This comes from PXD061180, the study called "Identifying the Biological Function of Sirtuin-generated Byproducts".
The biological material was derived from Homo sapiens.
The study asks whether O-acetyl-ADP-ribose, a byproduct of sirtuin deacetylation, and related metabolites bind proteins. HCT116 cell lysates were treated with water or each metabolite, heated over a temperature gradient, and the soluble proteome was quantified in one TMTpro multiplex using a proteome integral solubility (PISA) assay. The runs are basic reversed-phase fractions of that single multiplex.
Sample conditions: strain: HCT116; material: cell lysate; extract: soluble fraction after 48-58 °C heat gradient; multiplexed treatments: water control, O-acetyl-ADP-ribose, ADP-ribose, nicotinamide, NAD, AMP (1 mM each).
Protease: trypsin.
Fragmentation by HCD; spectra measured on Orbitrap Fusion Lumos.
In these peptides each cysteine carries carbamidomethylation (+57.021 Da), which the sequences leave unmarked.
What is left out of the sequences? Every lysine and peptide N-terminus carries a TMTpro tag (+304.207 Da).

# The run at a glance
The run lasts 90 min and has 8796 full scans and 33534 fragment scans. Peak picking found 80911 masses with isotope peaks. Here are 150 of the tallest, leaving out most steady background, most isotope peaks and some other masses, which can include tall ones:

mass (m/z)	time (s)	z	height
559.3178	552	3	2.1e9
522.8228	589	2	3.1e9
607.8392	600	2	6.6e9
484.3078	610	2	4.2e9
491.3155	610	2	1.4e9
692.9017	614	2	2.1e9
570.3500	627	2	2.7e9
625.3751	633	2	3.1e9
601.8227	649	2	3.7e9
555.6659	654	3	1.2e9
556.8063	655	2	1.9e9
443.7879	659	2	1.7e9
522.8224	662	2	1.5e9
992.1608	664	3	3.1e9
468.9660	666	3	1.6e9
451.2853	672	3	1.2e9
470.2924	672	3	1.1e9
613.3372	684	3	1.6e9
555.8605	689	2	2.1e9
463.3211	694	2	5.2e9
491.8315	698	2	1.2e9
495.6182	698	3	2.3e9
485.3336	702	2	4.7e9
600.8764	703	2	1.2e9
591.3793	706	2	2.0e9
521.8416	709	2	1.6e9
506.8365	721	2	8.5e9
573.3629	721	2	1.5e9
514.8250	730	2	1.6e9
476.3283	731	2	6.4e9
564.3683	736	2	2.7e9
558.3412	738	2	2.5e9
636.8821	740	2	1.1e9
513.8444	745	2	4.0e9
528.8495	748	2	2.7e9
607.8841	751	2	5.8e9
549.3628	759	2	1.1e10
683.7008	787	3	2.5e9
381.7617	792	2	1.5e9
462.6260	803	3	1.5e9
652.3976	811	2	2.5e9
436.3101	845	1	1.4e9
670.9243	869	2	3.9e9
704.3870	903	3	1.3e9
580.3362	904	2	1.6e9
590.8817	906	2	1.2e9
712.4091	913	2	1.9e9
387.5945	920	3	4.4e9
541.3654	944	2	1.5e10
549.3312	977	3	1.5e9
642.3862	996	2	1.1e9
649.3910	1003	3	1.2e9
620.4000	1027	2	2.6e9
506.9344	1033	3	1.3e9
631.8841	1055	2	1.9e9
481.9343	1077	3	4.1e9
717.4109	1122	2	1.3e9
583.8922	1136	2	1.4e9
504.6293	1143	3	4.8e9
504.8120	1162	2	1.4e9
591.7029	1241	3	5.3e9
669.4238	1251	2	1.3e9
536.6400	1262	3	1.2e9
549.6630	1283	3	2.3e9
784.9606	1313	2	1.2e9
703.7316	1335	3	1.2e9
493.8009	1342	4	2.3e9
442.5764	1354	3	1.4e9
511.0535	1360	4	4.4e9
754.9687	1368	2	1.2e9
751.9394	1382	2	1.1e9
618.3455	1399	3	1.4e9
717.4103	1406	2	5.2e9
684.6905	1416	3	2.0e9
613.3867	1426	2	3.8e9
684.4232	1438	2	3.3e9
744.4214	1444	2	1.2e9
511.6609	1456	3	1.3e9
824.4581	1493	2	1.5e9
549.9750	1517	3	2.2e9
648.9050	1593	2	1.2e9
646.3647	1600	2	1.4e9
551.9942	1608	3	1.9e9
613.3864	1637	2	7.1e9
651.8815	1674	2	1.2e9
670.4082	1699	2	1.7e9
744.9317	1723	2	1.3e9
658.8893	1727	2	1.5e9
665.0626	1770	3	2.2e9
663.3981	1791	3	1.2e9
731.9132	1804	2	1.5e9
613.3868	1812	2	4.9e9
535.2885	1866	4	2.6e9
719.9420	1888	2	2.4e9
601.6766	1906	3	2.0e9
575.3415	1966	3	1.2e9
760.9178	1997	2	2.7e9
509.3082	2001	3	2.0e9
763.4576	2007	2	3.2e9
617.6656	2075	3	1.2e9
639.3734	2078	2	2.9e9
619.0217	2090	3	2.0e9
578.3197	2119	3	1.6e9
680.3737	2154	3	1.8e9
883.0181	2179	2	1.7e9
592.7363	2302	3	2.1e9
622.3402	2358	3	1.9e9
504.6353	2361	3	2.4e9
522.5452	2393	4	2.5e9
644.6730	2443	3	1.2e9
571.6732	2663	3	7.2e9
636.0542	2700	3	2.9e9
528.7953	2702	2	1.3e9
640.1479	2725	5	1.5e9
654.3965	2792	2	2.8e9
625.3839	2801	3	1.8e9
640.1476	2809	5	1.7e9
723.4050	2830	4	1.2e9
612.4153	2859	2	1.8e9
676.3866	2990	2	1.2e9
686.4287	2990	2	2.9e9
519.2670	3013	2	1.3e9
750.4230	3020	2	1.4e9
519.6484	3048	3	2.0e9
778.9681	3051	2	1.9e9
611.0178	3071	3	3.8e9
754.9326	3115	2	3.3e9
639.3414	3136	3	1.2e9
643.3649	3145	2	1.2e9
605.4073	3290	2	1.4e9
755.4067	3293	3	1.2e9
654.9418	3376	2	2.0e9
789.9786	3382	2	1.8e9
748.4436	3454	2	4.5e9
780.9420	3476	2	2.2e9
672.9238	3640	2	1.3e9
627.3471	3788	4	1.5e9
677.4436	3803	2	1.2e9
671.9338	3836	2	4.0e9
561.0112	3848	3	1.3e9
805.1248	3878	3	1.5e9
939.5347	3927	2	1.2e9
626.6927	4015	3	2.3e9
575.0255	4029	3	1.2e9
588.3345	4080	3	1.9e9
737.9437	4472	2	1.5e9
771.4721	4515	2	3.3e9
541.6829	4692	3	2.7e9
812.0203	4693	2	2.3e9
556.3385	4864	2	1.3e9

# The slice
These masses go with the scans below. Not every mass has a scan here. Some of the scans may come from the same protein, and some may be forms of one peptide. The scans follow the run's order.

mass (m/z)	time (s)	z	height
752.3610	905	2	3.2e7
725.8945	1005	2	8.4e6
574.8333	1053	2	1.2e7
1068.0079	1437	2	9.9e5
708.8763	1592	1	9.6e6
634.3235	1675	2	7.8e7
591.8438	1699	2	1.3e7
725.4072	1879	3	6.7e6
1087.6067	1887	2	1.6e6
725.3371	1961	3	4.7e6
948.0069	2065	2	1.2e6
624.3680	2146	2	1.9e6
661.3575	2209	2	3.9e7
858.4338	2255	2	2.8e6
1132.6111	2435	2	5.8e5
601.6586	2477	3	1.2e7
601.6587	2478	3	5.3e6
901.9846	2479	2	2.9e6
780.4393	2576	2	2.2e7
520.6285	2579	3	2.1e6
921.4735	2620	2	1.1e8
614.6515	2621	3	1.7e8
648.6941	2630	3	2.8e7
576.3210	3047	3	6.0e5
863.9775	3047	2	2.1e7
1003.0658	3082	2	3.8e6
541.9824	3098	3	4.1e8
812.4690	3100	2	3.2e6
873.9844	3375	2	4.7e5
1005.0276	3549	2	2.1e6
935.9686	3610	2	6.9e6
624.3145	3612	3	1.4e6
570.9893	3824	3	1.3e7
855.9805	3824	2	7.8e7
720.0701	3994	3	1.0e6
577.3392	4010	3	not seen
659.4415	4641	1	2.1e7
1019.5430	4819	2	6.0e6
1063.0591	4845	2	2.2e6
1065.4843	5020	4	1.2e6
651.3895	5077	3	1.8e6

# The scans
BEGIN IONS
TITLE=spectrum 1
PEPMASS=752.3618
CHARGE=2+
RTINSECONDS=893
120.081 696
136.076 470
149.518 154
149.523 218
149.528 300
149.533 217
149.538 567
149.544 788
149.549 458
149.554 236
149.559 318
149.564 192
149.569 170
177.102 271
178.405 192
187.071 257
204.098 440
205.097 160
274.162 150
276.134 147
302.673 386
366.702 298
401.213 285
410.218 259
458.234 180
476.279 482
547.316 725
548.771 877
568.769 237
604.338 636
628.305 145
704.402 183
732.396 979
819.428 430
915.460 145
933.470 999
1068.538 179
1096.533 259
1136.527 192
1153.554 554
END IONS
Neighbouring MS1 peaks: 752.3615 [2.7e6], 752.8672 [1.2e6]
Call: GNAGQSNYGFAN (99%)
From: Fatty acid synthase (FASN, P49327)
Marked peaks: 120.08 = imm F | 136.08 = imm Y | 177.10 = int GF-CO | 187.07 = y2-NH3+ | 204.10 = y2+ | 205.10 = int GF | 276.13 = int GFA | 476.28 = b2+ | 547.32 = b3+ | 604.34 = b4+ | 704.40 = a5+ | 732.40 = b5+ | 819.43 = b6+ | 915.46 = b7-H2O+ | 933.47 = b7+ | 1068.54 = a8+ | 1096.53 = b8+ | 1136.53 = b9-NH3+ | 1153.55 = b9+

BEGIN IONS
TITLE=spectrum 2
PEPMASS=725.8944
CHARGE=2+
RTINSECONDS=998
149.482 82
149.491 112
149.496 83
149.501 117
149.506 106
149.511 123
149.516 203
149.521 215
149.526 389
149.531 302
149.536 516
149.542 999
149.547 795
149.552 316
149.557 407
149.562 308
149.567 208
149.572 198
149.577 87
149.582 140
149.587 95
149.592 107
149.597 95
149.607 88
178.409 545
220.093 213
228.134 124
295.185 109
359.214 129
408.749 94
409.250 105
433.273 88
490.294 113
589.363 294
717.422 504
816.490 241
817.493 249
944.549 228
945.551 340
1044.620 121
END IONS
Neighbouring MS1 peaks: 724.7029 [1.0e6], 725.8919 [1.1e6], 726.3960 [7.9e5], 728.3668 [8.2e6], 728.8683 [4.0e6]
Call: QGVQVQVSTSN (99%)
From: Fatty acid synthase (FASN, P49327)
Marked peaks: 220.09 = y2+ | 433.27 = b1+ | 490.29 = b2+ | 589.36 = b3+ | 717.42 = b4+ | 816.49 = b5+ | 817.49 = b5+ isotope | 944.55 = b6+

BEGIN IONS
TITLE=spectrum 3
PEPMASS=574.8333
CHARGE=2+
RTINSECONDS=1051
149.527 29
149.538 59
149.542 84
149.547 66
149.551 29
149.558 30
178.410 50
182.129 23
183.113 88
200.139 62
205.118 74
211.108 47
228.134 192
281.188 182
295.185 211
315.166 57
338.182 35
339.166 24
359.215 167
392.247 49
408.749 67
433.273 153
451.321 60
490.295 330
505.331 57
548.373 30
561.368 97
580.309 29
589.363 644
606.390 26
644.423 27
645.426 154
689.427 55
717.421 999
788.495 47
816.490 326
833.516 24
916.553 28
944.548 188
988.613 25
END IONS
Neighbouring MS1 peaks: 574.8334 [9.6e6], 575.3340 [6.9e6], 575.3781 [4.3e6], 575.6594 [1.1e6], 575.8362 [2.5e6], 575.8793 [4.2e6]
Compared with scan 2, this peptide measures about 302.12 Da lighter. The peaks in common include that scan's b1+, b2+, b3+, b4+, b5+ and b6+.
Call: QGVQVQVS (99%)
From: Fatty acid synthase (FASN, P49327)
Marked peaks: 200.14 = int VQ-CO | 205.12 = y2+ | 228.13 = int VQ | 315.17 = y3-H2O+ | 433.27 = b1+ | 490.30 = b2+ | 561.37 = a3+ | 589.36 = b3+ | 689.43 = a4+ | 717.42 = b4+ | 788.50 = a5+ | 816.49 = b5+ | 916.55 = a6+ | 944.55 = b6+

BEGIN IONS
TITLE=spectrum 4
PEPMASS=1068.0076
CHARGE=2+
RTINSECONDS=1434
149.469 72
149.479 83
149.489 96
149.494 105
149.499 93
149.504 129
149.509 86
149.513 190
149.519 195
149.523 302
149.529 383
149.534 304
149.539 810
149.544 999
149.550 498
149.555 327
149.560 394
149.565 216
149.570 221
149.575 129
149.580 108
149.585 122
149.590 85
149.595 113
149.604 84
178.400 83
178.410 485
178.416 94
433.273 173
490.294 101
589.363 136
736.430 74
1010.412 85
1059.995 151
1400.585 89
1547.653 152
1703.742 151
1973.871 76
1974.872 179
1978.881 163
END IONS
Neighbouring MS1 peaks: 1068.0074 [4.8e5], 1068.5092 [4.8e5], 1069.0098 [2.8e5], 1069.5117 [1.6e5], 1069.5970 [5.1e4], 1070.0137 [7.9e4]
Call: QGVFFNQGQCCTAASR (85%)
From: Retinaldehyde dehydrogenase 3 (ALDH1A3, P47895)
Marked peaks: 433.27 = b1+ | 490.29 = b2+ | 589.36 = b3+ | 736.43 = b4+ | 1010.41 = y9+

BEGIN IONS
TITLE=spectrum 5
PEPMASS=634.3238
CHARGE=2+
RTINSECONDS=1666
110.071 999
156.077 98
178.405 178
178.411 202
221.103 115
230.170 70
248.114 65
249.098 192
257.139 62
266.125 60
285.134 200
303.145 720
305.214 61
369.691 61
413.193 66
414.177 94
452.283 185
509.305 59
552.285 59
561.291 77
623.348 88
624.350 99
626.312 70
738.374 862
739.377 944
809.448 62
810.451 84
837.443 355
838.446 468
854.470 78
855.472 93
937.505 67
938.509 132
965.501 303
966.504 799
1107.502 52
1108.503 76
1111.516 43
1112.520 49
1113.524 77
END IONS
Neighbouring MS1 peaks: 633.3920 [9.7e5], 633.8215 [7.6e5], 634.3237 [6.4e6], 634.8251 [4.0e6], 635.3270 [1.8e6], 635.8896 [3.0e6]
Call: FGNDVQHF (99%)
From: Growth factor receptor-bound protein 2 (GRB2, P62993)
Marked peaks: 110.07 = imm H | 266.13 = int QH | 285.13 = y2-H2O+ | 303.15 = y2+ | 305.21 = tag ion | 413.19 = y3-H2O+ | 414.18 = y3-NH3+ | 452.28 = b1+ | 509.31 = b2+ | 623.35 = b3+ | 738.37 = b4+ | 809.45 = a5+ | 837.44 = b5+ | 937.51 = a6+ | 965.50 = b6+

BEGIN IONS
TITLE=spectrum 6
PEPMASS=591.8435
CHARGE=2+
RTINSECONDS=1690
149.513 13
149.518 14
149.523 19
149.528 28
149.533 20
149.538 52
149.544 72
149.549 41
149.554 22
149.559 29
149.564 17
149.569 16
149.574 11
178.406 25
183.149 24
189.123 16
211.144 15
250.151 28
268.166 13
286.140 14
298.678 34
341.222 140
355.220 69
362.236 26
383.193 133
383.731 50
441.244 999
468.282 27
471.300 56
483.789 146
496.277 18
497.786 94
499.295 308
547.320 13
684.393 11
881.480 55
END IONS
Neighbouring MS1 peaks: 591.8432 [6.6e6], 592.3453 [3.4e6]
Call: GHPLGDIVA (99%)
From: Fatty acid synthase (FASN, P49327)
Marked peaks: 183.15 = int PL-CO | 189.12 = y2+ | 211.14 = int PL | 268.17 = int PLG | 286.14 = int LGD | 355.22 = b4++ | 362.24 = b1+ | 383.19 = int PLGD | 383.73 = b5++ | 441.24 = b6++ | 471.30 = a2+ | 496.28 = int PLGDI | 497.79 = b7++ | 499.30 = b2+ | 547.32 = b8++ | 684.39 = y7+ | 881.48 = b6+

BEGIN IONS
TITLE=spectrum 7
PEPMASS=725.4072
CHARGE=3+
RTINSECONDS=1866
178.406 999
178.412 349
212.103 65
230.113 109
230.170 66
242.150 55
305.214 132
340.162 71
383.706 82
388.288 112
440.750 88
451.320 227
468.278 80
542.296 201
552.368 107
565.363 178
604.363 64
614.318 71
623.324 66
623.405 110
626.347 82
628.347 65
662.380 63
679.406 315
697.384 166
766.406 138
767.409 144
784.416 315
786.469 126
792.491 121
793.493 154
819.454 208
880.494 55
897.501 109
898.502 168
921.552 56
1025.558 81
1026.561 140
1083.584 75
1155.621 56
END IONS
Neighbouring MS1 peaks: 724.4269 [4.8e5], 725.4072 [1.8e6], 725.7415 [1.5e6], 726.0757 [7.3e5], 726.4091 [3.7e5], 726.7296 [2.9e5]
Call: YTGASLQGATQLNNK (99%)
From: Histone deacetylase 3 (HDAC3, O15379)
Marked peaks: 212.10 = int TGA-H2O | 230.11 = int TGA | 305.21 = tag ion | 451.32 = y1+ | 468.28 = b1+ | 565.36 = y2+ | 626.35 = b3+ | 662.38 = y3-NH3+ | 679.41 = y3+ | 697.38 = b4+ | 766.41 = b5-H2O+ | 784.42 = b5+ | 792.49 = y4+ | 897.50 = b6+ | 1025.56 = b7+

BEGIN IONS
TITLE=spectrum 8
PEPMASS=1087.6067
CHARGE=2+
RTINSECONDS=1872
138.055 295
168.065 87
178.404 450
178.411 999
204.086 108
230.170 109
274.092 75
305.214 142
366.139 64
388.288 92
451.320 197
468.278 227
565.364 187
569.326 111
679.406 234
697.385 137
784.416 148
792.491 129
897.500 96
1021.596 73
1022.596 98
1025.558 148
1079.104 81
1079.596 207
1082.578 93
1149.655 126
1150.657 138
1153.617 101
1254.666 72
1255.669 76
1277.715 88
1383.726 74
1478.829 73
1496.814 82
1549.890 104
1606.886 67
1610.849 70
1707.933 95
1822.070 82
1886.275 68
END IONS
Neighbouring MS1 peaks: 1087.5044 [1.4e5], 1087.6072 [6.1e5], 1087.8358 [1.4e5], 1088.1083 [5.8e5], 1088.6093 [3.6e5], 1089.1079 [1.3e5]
The same neutral mass as scan 7, at another charge and at about the same time. Shared peaks include that scan's b4+, b5+, b6+, b7+, y1+, y2+, y3+ and y4+.
Call: YTGASLQGATQLNNK (99%)
From: Histone deacetylase 3 (HDAC3, O15379)
Marked peaks: 305.21 = tag ion | 451.32 = y1+ | 468.28 = b1+ | 565.36 = y2+ | 569.33 = b2+ | 679.41 = y3+ | 697.39 = b4+ | 784.42 = b5+ | 792.49 = y4+ | 897.50 = b6+ | 1021.60 = y6+ | 1025.56 = b7+ | 1079.10 = precursor-NH3++ | 1082.58 = b8+ | 1149.66 = y8+ | 1150.66 = y8+ isotope | 1153.62 = b9+ | 1254.67 = b10+ | 1255.67 = b10+ isotope | 1277.72 = y9+

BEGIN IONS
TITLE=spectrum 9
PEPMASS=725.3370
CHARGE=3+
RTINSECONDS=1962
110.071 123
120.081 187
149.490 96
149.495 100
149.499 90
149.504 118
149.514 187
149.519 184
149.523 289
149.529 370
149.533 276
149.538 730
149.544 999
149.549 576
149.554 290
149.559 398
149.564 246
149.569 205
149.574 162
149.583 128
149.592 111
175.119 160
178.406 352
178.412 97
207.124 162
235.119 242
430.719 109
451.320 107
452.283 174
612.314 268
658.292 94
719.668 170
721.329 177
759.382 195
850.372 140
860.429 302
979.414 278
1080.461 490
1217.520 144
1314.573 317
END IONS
Call: FCFTPHTEEGCLSER (99%)
From: Fatty acid synthase (FASN, P49327)
Marked peaks: 110.07 = imm H | 120.08 = imm F | 175.12 = y1+ | 452.28 = b1+ | 612.31 = b2+ | 719.67 = precursor-NH3+++ | 721.33 = y6+ | 759.38 = b3+ | 850.37 = y7+ | 860.43 = b4+ | 979.41 = y8+ | 1080.46 = y9+ | 1217.52 = y10+ | 1314.57 = y11+

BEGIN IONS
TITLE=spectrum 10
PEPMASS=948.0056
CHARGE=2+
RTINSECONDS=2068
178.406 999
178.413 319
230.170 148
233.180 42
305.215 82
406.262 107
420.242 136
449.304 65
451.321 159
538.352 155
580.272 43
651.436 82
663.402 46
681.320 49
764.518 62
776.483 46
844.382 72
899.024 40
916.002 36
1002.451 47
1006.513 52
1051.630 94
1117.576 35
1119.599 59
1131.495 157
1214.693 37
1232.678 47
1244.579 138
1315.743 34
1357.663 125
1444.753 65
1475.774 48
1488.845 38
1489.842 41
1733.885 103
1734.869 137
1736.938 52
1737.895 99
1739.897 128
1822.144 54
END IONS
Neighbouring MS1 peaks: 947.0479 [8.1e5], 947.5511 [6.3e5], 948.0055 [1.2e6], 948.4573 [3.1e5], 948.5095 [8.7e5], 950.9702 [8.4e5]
Call: DCTYGTEIISK (99%)
From: Tuftelin-interacting protein 11 (TFIP11, Q9UBB9)
Marked peaks: 305.22 = tag ion | 420.24 = b1+ | 451.32 = y1+ | 538.35 = y2+ | 580.27 = b2+ | 651.44 = y3+ | 681.32 = b3+ | 764.52 = y4+ | 844.38 = b4+ | 1002.45 = b6+ | 1051.63 = y7+ | 1131.50 = b7+ | 1214.69 = y8+ | 1244.58 = b8+ | 1315.74 = y9+ | 1357.66 = b9+ | 1475.77 = y10+

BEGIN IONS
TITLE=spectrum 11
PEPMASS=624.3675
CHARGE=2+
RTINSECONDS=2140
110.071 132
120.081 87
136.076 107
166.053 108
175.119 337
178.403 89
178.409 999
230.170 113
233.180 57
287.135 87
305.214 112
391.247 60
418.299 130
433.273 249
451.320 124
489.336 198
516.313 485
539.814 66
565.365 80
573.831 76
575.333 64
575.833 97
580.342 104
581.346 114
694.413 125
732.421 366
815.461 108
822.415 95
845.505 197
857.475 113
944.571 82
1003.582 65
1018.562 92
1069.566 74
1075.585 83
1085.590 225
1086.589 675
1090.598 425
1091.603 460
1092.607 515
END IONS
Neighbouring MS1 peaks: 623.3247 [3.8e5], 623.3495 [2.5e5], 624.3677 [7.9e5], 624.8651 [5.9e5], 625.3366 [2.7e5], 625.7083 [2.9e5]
Call: QLADLVER (98%)
From: Retinaldehyde dehydrogenase 3 (ALDH1A3, P47895)
Marked peaks: 175.12 = y1+ | 287.14 = y2-NH3+ | 305.21 = tag ion | 433.27 = b1+ | 516.31 = y4+ | 732.42 = b4+ | 815.46 = y7+ | 845.51 = b5+ | 944.57 = b6+

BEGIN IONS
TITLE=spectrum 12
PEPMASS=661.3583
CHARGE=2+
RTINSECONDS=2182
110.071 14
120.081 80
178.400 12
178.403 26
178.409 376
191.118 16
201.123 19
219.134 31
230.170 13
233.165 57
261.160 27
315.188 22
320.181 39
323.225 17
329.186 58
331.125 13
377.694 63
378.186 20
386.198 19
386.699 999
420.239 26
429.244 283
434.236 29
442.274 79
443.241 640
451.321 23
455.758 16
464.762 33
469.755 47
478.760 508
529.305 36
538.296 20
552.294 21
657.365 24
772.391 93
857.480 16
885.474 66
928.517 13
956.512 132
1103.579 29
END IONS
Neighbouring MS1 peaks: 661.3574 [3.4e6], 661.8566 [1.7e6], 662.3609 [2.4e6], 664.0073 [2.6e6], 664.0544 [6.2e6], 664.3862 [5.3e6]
Call: HSQDLAFLS (99%)
From: Fatty acid synthase (FASN, P49327)
Marked peaks: 110.07 = imm H | 120.08 = imm F | 201.12 = y2-H2O+ | 219.13 = y2+ | 233.17 = int FL-CO | 261.16 = int FL | 331.13 = int SQD | 377.69 = b4-H2O++ | 378.19 = b4-NH3++ | 386.70 = b4++ | 434.24 = b5-H2O++ | 442.27 = b1+ | 443.24 = b5++ | 469.76 = b6-H2O++ | 478.76 = b6++ | 529.31 = b2+ | 552.29 = b7++ | 657.37 = b3+ | 772.39 = b4+ | 857.48 = a5+ | 885.47 = b5+ | 928.52 = a6+ | 956.51 = b6+ | 1103.58 = b7+

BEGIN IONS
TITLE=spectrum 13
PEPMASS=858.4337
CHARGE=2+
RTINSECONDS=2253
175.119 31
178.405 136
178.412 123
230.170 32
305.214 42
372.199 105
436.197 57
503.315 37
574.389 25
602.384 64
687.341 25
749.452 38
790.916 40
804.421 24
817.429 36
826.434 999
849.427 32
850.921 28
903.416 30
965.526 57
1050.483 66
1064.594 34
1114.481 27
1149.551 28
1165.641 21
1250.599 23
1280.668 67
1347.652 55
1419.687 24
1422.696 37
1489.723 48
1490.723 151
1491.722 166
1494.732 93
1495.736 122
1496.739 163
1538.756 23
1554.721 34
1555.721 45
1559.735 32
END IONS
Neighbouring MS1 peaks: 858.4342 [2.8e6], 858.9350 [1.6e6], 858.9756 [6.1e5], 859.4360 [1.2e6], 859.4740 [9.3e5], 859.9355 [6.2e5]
Call: PTVFSEVTDNM[Oxidation]R (99%)
From: Retinaldehyde dehydrogenase 3 (ALDH1A3, P47895)
Marked peaks: 175.12 = y1+ | 305.21 = tag ion | 372.20 = y3-CH4SO+ | 436.20 = y3+ | 503.32 = b2+ | 574.39 = a3+ | 602.38 = b3+ | 687.34 = y6-CH4SO+ | 749.45 = b4+ | 826.43 = precursor-CH4SO++ | 849.43 = precursor-H2O++ | 903.42 = y8-CH4SO+ | 965.53 = b6+ | 1050.48 = y9-CH4SO+ | 1064.59 = b7+ | 1114.48 = y9+ | 1149.55 = y10-CH4SO+ | 1165.64 = b8+ | 1250.60 = y11-CH4SO+ | 1280.67 = b9+

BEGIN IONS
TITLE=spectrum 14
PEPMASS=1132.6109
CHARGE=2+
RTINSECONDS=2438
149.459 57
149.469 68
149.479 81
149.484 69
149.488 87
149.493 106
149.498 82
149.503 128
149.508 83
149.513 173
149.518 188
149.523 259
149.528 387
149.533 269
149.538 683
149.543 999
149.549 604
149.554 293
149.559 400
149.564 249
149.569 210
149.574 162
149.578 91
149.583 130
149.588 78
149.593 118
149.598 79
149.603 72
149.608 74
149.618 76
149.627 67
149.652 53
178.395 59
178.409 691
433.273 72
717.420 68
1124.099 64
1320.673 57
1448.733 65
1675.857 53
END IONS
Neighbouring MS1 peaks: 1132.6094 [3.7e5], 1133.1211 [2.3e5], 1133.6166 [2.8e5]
Compared with scan 3, this peptide measures about 1115.56 Da heavier. Recurring here: that scan's b1+ and b4+. Shifted by that mass: that scan's y2+ to 1320.67 (y13+ here).
Call: QGVQVQVSTSNISSLEGAR (90%)
From: Fatty acid synthase (FASN, P49327)
Marked peaks: 433.27 = b1+ | 717.42 = b4+ | 1124.10 = precursor-NH3++ | 1320.67 = y13+ | 1448.73 = y14+ | 1675.86 = y16+

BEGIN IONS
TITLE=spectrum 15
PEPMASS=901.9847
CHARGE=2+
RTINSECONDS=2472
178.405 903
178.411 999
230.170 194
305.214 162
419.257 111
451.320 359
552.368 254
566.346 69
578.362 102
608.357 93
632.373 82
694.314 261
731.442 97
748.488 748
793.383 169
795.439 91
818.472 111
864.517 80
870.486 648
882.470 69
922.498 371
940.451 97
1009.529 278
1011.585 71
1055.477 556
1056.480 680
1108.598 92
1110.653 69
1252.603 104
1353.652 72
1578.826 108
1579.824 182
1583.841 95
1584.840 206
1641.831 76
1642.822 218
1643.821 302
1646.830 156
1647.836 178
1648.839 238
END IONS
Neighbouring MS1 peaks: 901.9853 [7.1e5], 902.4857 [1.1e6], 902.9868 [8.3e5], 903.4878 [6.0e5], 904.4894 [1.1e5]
Call: NCDVFDPVTK (99%)
From: Influenza virus NS1A-binding protein (IVNS1ABP, Q9Y6Y0)
Marked peaks: 305.21 = tag ion | 419.26 = b1+ | 451.32 = y1+ | 552.37 = y2+ | 694.31 = b3+ | 748.49 = y4+ | 793.38 = b4+ | 940.45 = b5+ | 1055.48 = b6+ | 1056.48 = b6+ isotope

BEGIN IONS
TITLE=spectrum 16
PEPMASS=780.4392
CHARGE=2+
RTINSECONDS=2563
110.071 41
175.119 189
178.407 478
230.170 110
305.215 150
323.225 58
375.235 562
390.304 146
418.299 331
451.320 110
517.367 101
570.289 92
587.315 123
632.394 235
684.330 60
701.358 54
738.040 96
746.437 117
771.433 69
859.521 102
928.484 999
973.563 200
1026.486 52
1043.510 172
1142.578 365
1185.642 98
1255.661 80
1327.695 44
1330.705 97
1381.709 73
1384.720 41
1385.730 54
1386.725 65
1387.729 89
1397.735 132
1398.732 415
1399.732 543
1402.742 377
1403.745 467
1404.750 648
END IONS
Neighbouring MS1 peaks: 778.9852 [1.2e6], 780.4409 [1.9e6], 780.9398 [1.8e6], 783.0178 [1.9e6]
Call: IVDGGINPDSLR (99%)
From: Fatty acid synthase (FASN, P49327)
Marked peaks: 175.12 = y1+ | 305.22 = tag ion | 375.24 = y3+ | 390.30 = a1+ | 418.30 = b1+ | 517.37 = b2+ | 570.29 = y5-NH3+ | 587.32 = y5+ | 632.39 = b3+ | 684.33 = y6-NH3+ | 701.36 = y6+ | 746.44 = b5+ | 771.43 = precursor-H2O++ | 859.52 = b6+ | 928.48 = y9+ | 973.56 = b7+ | 1026.49 = y10-NH3+ | 1043.51 = y10+ | 1142.58 = y11+ | 1185.64 = b9+

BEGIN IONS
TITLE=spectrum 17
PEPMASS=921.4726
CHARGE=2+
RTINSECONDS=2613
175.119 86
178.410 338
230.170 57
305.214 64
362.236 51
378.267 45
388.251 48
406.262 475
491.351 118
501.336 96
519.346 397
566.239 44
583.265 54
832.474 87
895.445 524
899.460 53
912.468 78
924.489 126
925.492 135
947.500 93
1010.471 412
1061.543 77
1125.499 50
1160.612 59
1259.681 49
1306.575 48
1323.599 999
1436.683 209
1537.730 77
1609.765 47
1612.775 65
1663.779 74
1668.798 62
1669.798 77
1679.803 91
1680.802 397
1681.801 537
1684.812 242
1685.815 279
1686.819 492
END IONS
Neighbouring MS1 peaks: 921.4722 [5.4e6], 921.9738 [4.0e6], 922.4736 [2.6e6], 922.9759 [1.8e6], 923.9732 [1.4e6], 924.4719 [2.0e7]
Call: TIPTDDNVVCFTR (99%)
From: Retinaldehyde dehydrogenase 3 (ALDH1A3, P47895)
Marked peaks: 175.12 = y1+ | 305.21 = tag ion | 378.27 = a1+ | 406.26 = b1+ | 491.35 = a2+ | 501.34 = b2-H2O+ | 519.35 = b2+ | 566.24 = y4-NH3+ | 583.27 = y4+ | 832.47 = b5+ | 895.45 = y7+ | 912.47 = precursor-H2O++ | 947.50 = b6+ | 1010.47 = y8+ | 1061.54 = b7+ | 1125.50 = y9+ | 1160.61 = b8+ | 1259.68 = b9+ | 1306.58 = y11-NH3+ | 1323.60 = y11+ | 1436.68 = y12+

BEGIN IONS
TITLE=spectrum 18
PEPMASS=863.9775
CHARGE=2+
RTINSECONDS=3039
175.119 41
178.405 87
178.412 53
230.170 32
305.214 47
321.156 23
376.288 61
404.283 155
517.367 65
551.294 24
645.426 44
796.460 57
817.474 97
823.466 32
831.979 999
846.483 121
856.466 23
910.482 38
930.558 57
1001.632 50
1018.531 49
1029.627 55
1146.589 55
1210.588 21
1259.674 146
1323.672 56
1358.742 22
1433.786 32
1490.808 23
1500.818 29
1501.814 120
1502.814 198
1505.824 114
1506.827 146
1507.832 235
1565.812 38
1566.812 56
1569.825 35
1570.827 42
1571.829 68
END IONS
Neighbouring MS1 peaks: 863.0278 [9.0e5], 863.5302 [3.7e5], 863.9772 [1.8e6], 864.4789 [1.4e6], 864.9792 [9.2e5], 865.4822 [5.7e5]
Call: VLQGDLVM[Oxidation]NVYR (99%)
From: Fatty acid synthase (FASN, P49327)
Marked peaks: 175.12 = y1+ | 305.21 = tag ion | 321.16 = y2-NH3+ | 376.29 = a1+ | 404.28 = b1+ | 517.37 = b2+ | 551.29 = y4+ | 645.43 = b3+ | 817.47 = b5+ | 831.98 = precursor-CH4SO++ | 846.48 = y7-CH4SO+ | 910.48 = y7+ | 930.56 = b6+ | 1001.63 = a7+ | 1018.53 = y9-CH4SO+ | 1029.63 = b7+ | 1146.59 = y10-CH4SO+ | 1210.59 = y10+ | 1259.67 = y11-CH4SO+ | 1323.67 = y11+

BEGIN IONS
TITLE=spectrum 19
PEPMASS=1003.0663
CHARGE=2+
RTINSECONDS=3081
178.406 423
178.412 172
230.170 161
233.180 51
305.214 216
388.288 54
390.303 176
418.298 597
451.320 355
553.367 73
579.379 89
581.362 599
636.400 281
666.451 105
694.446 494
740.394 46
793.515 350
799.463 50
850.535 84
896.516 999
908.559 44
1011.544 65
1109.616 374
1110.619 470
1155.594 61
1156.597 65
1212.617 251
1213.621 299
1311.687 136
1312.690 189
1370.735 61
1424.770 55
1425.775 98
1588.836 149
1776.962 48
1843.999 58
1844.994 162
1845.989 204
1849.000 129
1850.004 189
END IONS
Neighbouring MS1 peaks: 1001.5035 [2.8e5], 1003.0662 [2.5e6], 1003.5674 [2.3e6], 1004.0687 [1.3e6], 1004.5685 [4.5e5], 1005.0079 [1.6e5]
Call: LYIVGGSDPYGQK (99%)
From: Influenza virus NS1A-binding protein (IVNS1ABP, Q9Y6Y0)
Marked peaks: 305.21 = tag ion | 390.30 = a1+ | 418.30 = b1+ | 451.32 = y1+ | 553.37 = a2+ | 579.38 = y2+ | 581.36 = b2+ | 636.40 = y3+ | 666.45 = a3+ | 694.45 = b3+ | 793.52 = b4+ | 799.46 = y4+ | 850.54 = b5+ | 896.52 = y5+ | 1011.54 = y6+ | 1109.62 = b8+ | 1110.62 = b8+ isotope | 1155.59 = y8+ | 1156.60 = y8+ isotope | 1212.62 = y9+ | 1213.62 = y9+ isotope | 1311.69 = y10+ | 1312.69 = y10+ isotope | 1424.77 = y11+

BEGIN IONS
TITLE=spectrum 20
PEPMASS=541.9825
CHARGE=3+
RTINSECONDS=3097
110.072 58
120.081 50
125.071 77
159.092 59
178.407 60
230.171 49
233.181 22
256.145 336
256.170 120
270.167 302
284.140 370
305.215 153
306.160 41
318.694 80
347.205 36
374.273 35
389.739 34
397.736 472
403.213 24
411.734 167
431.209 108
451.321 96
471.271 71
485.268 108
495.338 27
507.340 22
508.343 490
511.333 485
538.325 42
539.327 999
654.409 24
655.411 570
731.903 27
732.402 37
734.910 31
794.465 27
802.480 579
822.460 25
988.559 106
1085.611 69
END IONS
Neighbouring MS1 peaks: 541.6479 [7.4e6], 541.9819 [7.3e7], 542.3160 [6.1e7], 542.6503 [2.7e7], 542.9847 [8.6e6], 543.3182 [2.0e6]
Call: PHPWFFGK (99%)
From: Growth factor receptor-bound protein 2 (GRB2, P62993)
Marked peaks: 110.07 = imm H | 120.08 = imm F | 159.09 = imm W | 256.15 = int PW-CO | 270.17 = b2++ | 284.14 = int PW | 305.22 = tag ion | 318.69 = b3++ | 374.27 = a1+ | 411.73 = b4++ | 431.21 = int PWF | 451.32 = y1+ | 485.27 = b5++ | 508.34 = y2+ | 511.33 = a2+ | 539.33 = b2+ | 655.41 = y3+ | 794.47 = a4+ | 802.48 = y4+ | 822.46 = b4+ | 988.56 = y5+ | 1085.61 = y6+

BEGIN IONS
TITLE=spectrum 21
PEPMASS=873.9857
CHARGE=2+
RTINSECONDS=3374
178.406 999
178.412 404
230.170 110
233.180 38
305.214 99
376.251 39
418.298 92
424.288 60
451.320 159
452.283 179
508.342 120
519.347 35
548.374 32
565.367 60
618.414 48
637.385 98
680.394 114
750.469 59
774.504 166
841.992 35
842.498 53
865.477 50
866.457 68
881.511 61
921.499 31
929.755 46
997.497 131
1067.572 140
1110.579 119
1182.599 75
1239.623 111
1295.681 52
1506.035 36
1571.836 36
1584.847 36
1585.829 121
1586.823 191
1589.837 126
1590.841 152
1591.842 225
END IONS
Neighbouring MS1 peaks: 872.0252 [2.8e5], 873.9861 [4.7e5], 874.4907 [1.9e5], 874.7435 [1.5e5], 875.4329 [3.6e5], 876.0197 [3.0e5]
Call: FIDGEMIEGK (99%)
From: Histone-lysine N-methyltransferase SETD7 (SETD7, Q8WTS6)
Marked peaks: 305.21 = tag ion | 424.29 = a1+ | 451.32 = y1+ | 452.28 = b1+ | 508.34 = y2+ | 565.37 = b2+ | 637.39 = y3+ | 680.39 = b3+ | 750.47 = y4+ | 865.48 = precursor-NH3++ | 866.46 = b5+ | 881.51 = y5+ | 997.50 = b6+ | 1067.57 = y7+ | 1110.58 = b7+ | 1182.60 = y8+ | 1239.62 = b8+ | 1295.68 = y9+

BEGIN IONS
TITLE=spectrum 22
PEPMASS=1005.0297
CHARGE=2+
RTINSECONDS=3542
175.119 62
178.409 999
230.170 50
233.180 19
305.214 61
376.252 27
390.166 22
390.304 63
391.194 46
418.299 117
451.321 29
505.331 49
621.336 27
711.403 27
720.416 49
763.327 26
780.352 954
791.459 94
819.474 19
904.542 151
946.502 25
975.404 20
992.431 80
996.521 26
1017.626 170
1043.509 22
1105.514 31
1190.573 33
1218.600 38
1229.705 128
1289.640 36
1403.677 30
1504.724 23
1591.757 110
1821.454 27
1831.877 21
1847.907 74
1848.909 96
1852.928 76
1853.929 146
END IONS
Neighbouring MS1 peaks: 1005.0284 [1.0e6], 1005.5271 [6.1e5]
Call: ISTNALLPDPYESER (99%)
From: Histone-lysine N-methyltransferase SETD7 (SETD7, Q8WTS6)
Marked peaks: 175.12 = y1+ | 305.21 = tag ion | 390.17 = int PYE | 390.30 = a1+ | 391.19 = y3+ | 418.30 = b1+ | 505.33 = b2+ | 720.42 = b4+ | 763.33 = y6-NH3+ | 780.35 = y6+ | 791.46 = b5+ | 904.54 = b6+ | 975.40 = y8-NH3+ | 992.43 = y8+ | 996.52 = precursor-NH3++ | 1017.63 = b7+ | 1105.51 = y9+ | 1218.60 = y10+ | 1229.71 = b9+ | 1289.64 = y11+ | 1403.68 = y12+ | 1504.72 = y13+ | 1591.76 = y14+

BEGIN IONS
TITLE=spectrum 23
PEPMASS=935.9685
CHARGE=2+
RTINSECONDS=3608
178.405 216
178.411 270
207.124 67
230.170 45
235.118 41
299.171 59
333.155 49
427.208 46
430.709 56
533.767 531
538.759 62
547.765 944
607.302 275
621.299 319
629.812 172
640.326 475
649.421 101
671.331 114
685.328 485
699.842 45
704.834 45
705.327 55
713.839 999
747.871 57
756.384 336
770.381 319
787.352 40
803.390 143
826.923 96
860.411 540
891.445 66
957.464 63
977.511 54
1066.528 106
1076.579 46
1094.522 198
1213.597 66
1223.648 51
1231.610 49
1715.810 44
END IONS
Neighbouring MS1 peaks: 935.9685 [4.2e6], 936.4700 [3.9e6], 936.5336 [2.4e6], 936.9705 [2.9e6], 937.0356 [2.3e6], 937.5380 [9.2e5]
Call: GYDYGPHFQGILEA (99%)
From: Fatty acid synthase (FASN, P49327)
Marked peaks: 207.12 = int PH-CO | 235.12 = int PH | 299.17 = int QGI | 333.16 = int FQG | 538.76 = b7-H2O++ | 547.77 = b7++ | 607.30 = y11-H2O++ | 621.30 = b8++ | 640.33 = b3+ | 685.33 = b9++ | 704.83 = b10-H2O++ | 705.33 = b10-NH3++ | 713.84 = b10++ | 770.38 = b11++ | 803.39 = b4+ | 826.92 = b12++ | 860.41 = b5+ | 891.45 = b13++ | 957.46 = b6+ | 1066.53 = a7+ | 1094.52 = b7+ | 1213.60 = y11-H2O+ | 1231.61 = y11+

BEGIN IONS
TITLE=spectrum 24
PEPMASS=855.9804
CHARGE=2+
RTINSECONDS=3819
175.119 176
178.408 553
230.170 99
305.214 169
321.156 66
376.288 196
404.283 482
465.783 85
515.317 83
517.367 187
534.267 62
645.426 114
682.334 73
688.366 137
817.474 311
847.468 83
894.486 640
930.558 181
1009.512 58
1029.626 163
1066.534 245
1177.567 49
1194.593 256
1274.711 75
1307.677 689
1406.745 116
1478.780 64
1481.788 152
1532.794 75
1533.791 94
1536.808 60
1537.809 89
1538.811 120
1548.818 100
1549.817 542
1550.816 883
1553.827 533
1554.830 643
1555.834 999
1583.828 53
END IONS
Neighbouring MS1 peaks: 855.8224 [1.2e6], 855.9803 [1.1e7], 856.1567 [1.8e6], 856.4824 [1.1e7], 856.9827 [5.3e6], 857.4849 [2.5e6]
Compared with scan 18, this peptide measures about 15.99 Da lighter. The peaks in common include scan 18's b1+, b2+, b3+, b5+, b6+, b7+ and y1+. Moved by the same mass: that scan's y7+ to 894.49, y10+ to 1194.59, y11+ to 1307.68.
Call: VLQGDLVMNVYR (99%)
From: Fatty acid synthase (FASN, P49327)
Marked peaks: 175.12 = y1+ | 305.21 = tag ion | 321.16 = y2-NH3+ | 376.29 = a1+ | 404.28 = b1+ | 517.37 = b2+ | 534.27 = y4-NH3+ | 645.43 = b3+ | 682.33 = y5+ | 817.47 = b5+ | 847.47 = precursor-NH3++ | 894.49 = y7+ | 930.56 = b6+ | 1009.51 = y8+ | 1029.63 = b7+ | 1066.53 = y9+ | 1177.57 = y10-NH3+ | 1194.59 = y10+ | 1274.71 = b9+ | 1307.68 = y11+

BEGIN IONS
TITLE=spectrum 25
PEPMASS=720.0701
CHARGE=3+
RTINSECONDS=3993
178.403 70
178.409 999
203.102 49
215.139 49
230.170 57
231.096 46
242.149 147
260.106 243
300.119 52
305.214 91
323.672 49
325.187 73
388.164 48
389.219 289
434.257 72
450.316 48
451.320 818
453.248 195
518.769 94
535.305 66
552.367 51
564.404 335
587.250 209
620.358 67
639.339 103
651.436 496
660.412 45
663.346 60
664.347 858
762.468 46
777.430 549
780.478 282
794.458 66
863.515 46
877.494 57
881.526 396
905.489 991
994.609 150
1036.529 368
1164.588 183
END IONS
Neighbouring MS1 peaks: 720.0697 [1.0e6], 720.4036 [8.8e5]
Call: ETELQMQLTESLK (99%)
From: FK506-binding protein 15 (FKBP15, Q5T1M5)
Marked peaks: 203.10 = int TE-CO | 215.14 = int LT | 231.10 = int TE | 242.15 = int LQ | 260.11 = int QM | 305.21 = tag ion | 388.16 = int QMQ | 434.26 = b1+ | 451.32 = y1+ | 535.31 = b2+ | 564.40 = y2+ | 651.44 = y3+ | 664.35 = b3+ | 762.47 = y4-H2O+ | 777.43 = b4+ | 780.48 = y4+ | 863.52 = y5-H2O+ | 877.49 = a5+ | 881.53 = y5+ | 905.49 = b5+ | 994.61 = y6+ | 1036.53 = b6+ | 1164.59 = b7+

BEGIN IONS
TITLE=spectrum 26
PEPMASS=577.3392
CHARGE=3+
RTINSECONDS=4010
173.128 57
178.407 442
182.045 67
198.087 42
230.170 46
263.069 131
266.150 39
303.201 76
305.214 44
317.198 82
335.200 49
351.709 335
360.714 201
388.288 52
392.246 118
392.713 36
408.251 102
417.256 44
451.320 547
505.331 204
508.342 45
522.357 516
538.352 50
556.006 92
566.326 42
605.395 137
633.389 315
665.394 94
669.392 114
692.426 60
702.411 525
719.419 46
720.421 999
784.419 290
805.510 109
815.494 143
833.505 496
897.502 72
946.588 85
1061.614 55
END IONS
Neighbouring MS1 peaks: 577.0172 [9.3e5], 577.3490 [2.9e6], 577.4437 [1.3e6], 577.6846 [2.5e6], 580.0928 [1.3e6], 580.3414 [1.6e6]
Call: SLQSLIDM[Oxidation]AK (99%)
From: Tuftelin-interacting protein 11 (TFIP11, Q9UBB9)
Marked peaks: 263.07 = int DM[Oxidation] | 303.20 = y3-CH4SO++ | 305.21 = tag ion | 335.20 = y3++ | 360.71 = y4-CH4SO++ | 392.25 = b1+ | 392.71 = y4++ | 451.32 = y1+ | 505.33 = b2+ | 522.36 = y2+ | 556.01 = precursor-CH4SO+++ | 605.40 = a3+ | 633.39 = b3+ | 669.39 = y3+ | 692.43 = a4+ | 702.41 = b4-H2O+ | 720.42 = b4+ | 784.42 = y4+ | 805.51 = a5+ | 815.49 = b5-H2O+ | 833.51 = b5+ | 897.50 = y5+ | 946.59 = b6+ | 1061.61 = b7+

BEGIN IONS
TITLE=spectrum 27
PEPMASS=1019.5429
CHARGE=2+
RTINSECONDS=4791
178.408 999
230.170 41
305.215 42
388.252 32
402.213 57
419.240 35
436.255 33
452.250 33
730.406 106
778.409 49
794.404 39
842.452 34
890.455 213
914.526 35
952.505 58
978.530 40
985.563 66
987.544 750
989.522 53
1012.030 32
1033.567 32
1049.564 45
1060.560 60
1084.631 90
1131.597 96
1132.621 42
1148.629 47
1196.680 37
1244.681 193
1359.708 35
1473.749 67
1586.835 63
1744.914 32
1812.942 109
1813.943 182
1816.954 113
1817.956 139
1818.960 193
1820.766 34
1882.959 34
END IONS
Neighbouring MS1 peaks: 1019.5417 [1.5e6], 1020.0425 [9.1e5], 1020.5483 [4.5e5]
Call: M[Oxidation]LNDIAAVPATAMPFR (99%)
From: Fatty acid synthase (FASN, P49327)
Marked peaks: 305.22 = tag ion | 402.21 = y3-NH3+ | 419.24 = y3+ | 452.25 = b1+ | 730.41 = b4-CH4SO+ | 794.40 = b4+ | 890.46 = y8+ | 914.53 = b6-CH4SO+ | 978.53 = b6+ | 985.56 = b7-CH4SO+ | 987.54 = precursor-CH4SO++ | 989.52 = y9+ | 1049.56 = b7+ | 1060.56 = y10+ | 1084.63 = b8-CH4SO+ | 1131.60 = y11+ | 1148.63 = b8+ | 1244.68 = y12+ | 1359.71 = y13+ | 1473.75 = y14+ | 1586.84 = y15+

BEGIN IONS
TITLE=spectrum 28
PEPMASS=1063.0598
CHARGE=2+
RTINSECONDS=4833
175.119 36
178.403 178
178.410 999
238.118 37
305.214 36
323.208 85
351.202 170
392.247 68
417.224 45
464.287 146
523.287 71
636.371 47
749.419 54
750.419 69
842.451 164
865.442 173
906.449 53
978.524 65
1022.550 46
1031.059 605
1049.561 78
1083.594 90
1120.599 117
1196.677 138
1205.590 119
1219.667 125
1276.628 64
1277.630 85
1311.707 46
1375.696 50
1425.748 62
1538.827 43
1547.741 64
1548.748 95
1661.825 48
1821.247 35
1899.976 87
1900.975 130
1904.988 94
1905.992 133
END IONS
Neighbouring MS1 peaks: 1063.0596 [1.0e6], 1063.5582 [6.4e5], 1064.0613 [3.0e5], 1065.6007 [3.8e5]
Call: SMLNDIAAVPATAM[Oxidation]PFR (90%); else SMLNDIAAVPATAMP[Oxidation]FR (5%)
Same sequence; the site is what is uncertain.
From: Fatty acid synthase (FASN, P49327)
Marked peaks, taking the likeliest candidate: 175.12 = y1+ | 305.21 = tag ion | 392.25 = b1+ | 523.29 = b2+ | 636.37 = b3+ | 750.42 = b4+ | 842.45 = y8-CH4SO+ | 865.44 = b5+ | 906.45 = y8+ | 978.52 = b6+ | 1031.06 = precursor-CH4SO++ | 1049.56 = b7+ | 1083.59 = y11-CH4SO+ | 1120.60 = b8+ | 1196.68 = y12-CH4SO+ | 1219.67 = b9+ | 1311.71 = y13-CH4SO+ | 1375.70 = y13+ | 1425.75 = y14-CH4SO+ | 1538.83 = y15-CH4SO+

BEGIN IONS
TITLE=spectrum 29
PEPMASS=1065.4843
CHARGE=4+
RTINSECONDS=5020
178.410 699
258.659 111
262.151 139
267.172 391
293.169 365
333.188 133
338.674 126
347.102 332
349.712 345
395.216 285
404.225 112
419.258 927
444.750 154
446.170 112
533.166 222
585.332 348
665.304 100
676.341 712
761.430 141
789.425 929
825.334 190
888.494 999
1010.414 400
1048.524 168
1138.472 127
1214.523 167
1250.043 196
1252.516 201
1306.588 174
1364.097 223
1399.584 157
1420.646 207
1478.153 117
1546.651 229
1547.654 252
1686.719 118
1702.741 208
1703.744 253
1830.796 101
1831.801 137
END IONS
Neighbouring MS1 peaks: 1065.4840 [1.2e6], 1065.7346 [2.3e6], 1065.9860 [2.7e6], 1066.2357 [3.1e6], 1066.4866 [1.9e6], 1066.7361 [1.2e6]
Call: NPCIVCADADLDLAVECAHQGVFFNQGQCCTAASR (99%)
From: Retinaldehyde dehydrogenase 3 (ALDH1A3, P47895)
Marked peaks: 262.15 = y2+ | 333.19 = y3+ | 347.10 = int CAD | 404.23 = y4+ | 419.26 = b1+ | 446.17 = int VCAD | 665.30 = y6+ | 676.34 = b3+ | 761.43 = a4+ | 789.43 = b4+ | 825.33 = y7+ | 888.49 = b5+ | 1010.41 = y9+ | 1048.52 = b6+ | 1138.47 = y10+ | 1252.52 = y11+ | 1399.58 = y12+ | 1420.65 = b10+ | 1546.65 = y13+ | 1547.65 = y13+ isotope | 1702.74 = y15+ | 1703.74 = y15+ isotope | 1830.80 = y16+ | 1831.80 = y16+ isotope

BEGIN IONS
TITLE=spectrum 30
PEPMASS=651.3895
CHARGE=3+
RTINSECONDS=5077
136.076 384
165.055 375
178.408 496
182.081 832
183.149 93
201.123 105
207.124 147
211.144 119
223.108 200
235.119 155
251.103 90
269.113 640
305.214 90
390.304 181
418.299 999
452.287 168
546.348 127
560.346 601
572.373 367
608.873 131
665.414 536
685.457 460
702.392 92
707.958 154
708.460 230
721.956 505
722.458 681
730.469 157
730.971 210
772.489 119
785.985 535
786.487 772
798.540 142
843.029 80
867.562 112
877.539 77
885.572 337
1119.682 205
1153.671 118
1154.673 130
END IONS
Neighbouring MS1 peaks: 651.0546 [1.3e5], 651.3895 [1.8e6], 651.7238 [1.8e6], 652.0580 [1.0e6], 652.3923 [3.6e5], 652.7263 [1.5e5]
Call: IPGLLSPHPLLQLSY (99%)
From: Fatty acid synthase (FASN, P49327)
Marked peaks: 136.08 = imm Y | 182.08 = y1+ | 183.15 = int PL-CO | 201.12 = int LS | 207.12 = int PH-CO | 211.14 = int PL | 235.12 = int PH | 251.10 = y2-H2O+ | 269.11 = y2+ | 305.21 = tag ion | 390.30 = a1+ | 418.30 = b1+ | 452.29 = int PLLQ | 560.35 = b8++ | 572.37 = b3+ | 608.87 = b9++ | 665.41 = b10++ | 685.46 = b4+ | 721.96 = b11++ | 722.46 = b11++ isotope | 785.99 = b12++ | 786.49 = b12++ isotope | 798.54 = b5+ | 867.56 = b6-H2O+ | 885.57 = b6+ | 1119.68 = b8+

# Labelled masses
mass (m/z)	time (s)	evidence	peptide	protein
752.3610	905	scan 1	GNAGQSNYGFAN	FASN
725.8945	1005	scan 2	QGVQVQVSTSN	FASN
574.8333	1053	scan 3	QGVQVQVS	FASN
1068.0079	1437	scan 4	QGVFFNQGQCCTAASR	ALDH1A3
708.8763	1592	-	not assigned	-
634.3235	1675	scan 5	FGNDVQHF	GRB2
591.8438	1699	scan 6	GHPLGDIVA	FASN
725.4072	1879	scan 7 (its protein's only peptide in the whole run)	YTGASLQGATQLNNK	HDAC3 (rests on one peptide)
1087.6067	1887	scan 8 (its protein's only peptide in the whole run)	YTGASLQGATQLNNK	HDAC3 (rests on one peptide)
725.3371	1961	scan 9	FCFTPHTEEGCLSER	FASN
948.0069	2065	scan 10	DCTYGTEIISK	TFIP11
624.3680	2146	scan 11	QLADLVER	ALDH1A3
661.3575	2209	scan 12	HSQDLAFLS	FASN
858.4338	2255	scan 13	PTVFSEVTDNM[Oxidation]R	ALDH1A3
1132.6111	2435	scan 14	QGVQVQVSTSNISSLEGAR	FASN
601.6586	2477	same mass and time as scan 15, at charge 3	NCDVFDPVTK	IVNS1ABP
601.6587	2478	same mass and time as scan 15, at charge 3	NCDVFDPVTK	IVNS1ABP
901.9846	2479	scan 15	NCDVFDPVTK	IVNS1ABP
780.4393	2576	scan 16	IVDGGINPDSLR	FASN
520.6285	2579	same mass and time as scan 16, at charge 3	IVDGGINPDSLR	FASN
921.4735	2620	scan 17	TIPTDDNVVCFTR	ALDH1A3
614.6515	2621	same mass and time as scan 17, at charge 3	TIPTDDNVVCFTR	ALDH1A3
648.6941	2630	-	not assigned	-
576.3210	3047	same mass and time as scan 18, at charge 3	VLQGDLVM[Oxidation]NVYR	FASN
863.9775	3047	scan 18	VLQGDLVM[Oxidation]NVYR	FASN
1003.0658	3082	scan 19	LYIVGGSDPYGQK	IVNS1ABP
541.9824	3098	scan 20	PHPWFFGK	GRB2
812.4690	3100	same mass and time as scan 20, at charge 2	PHPWFFGK	GRB2
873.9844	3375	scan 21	FIDGEMIEGK	SETD7
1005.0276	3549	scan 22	ISTNALLPDPYESER	SETD7
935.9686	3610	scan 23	GYDYGPHFQGILEA	FASN
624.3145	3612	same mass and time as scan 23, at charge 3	GYDYGPHFQGILEA	FASN
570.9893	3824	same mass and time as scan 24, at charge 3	VLQGDLVMNVYR	FASN
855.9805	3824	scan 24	VLQGDLVMNVYR	FASN
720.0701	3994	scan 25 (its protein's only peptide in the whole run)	ETELQMQLTESLK	FKBP15 (rests on one peptide)
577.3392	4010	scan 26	SLQSLIDM[Oxidation]AK	TFIP11
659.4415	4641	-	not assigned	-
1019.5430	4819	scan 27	M[Oxidation]LNDIAAVPATAMPFR	FASN
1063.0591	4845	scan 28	SMLNDIAAVPATAM[Oxidation]PFR (site uncertain)	FASN
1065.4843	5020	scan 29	NPCIVCADADLDLAVECAHQGVFFNQGQCCTAASR	ALDH1A3
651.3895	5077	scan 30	IPGLLSPHPLLQLSY	FASN

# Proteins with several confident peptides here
- Scans 1, 2, 3, 6, 9, 12, 14, 16, 18, 23, 24, 27, 28 and 30: 13 peptides of Fatty acid synthase (FASN, P49327). These scans cover residues 90-101, 444-468, 998-1011, 1117-1131, 1256-1270, 1350-1358, 1496-1507, 1935-1953 and 2027-2038 of its 2511 residues.
- Scans 4, 11, 13, 17 and 29: 5 peptides of Retinaldehyde dehydrogenase 3 (ALDH1A3, P47895). These scans cover residues 102-109, 155-167, 285-319 and 395-406 of its 512 residues.
- Scans 5 and 20: 2 peptides of Growth factor receptor-bound protein 2 (GRB2, P62993). These scans cover residues 57-64 and 101-108 of its 217 residues.
- Scans 10 and 26: 2 peptides of Tuftelin-interacting protein 11 (TFIP11, Q9UBB9). These scans cover residues 444-454 and 828-837 of its 837 residues.
- Scans 15 and 19: 2 peptides of Influenza virus NS1A-binding protein (IVNS1ABP, Q9Y6Y0). These scans cover residues 465-477 and 481-490 of its 642 residues.
- Scans 21 and 22: 2 peptides of Histone-lysine N-methyltransferase SETD7 (SETD7, Q8WTS6). These scans cover residues 159-168 and 201-215 of its 366 residues.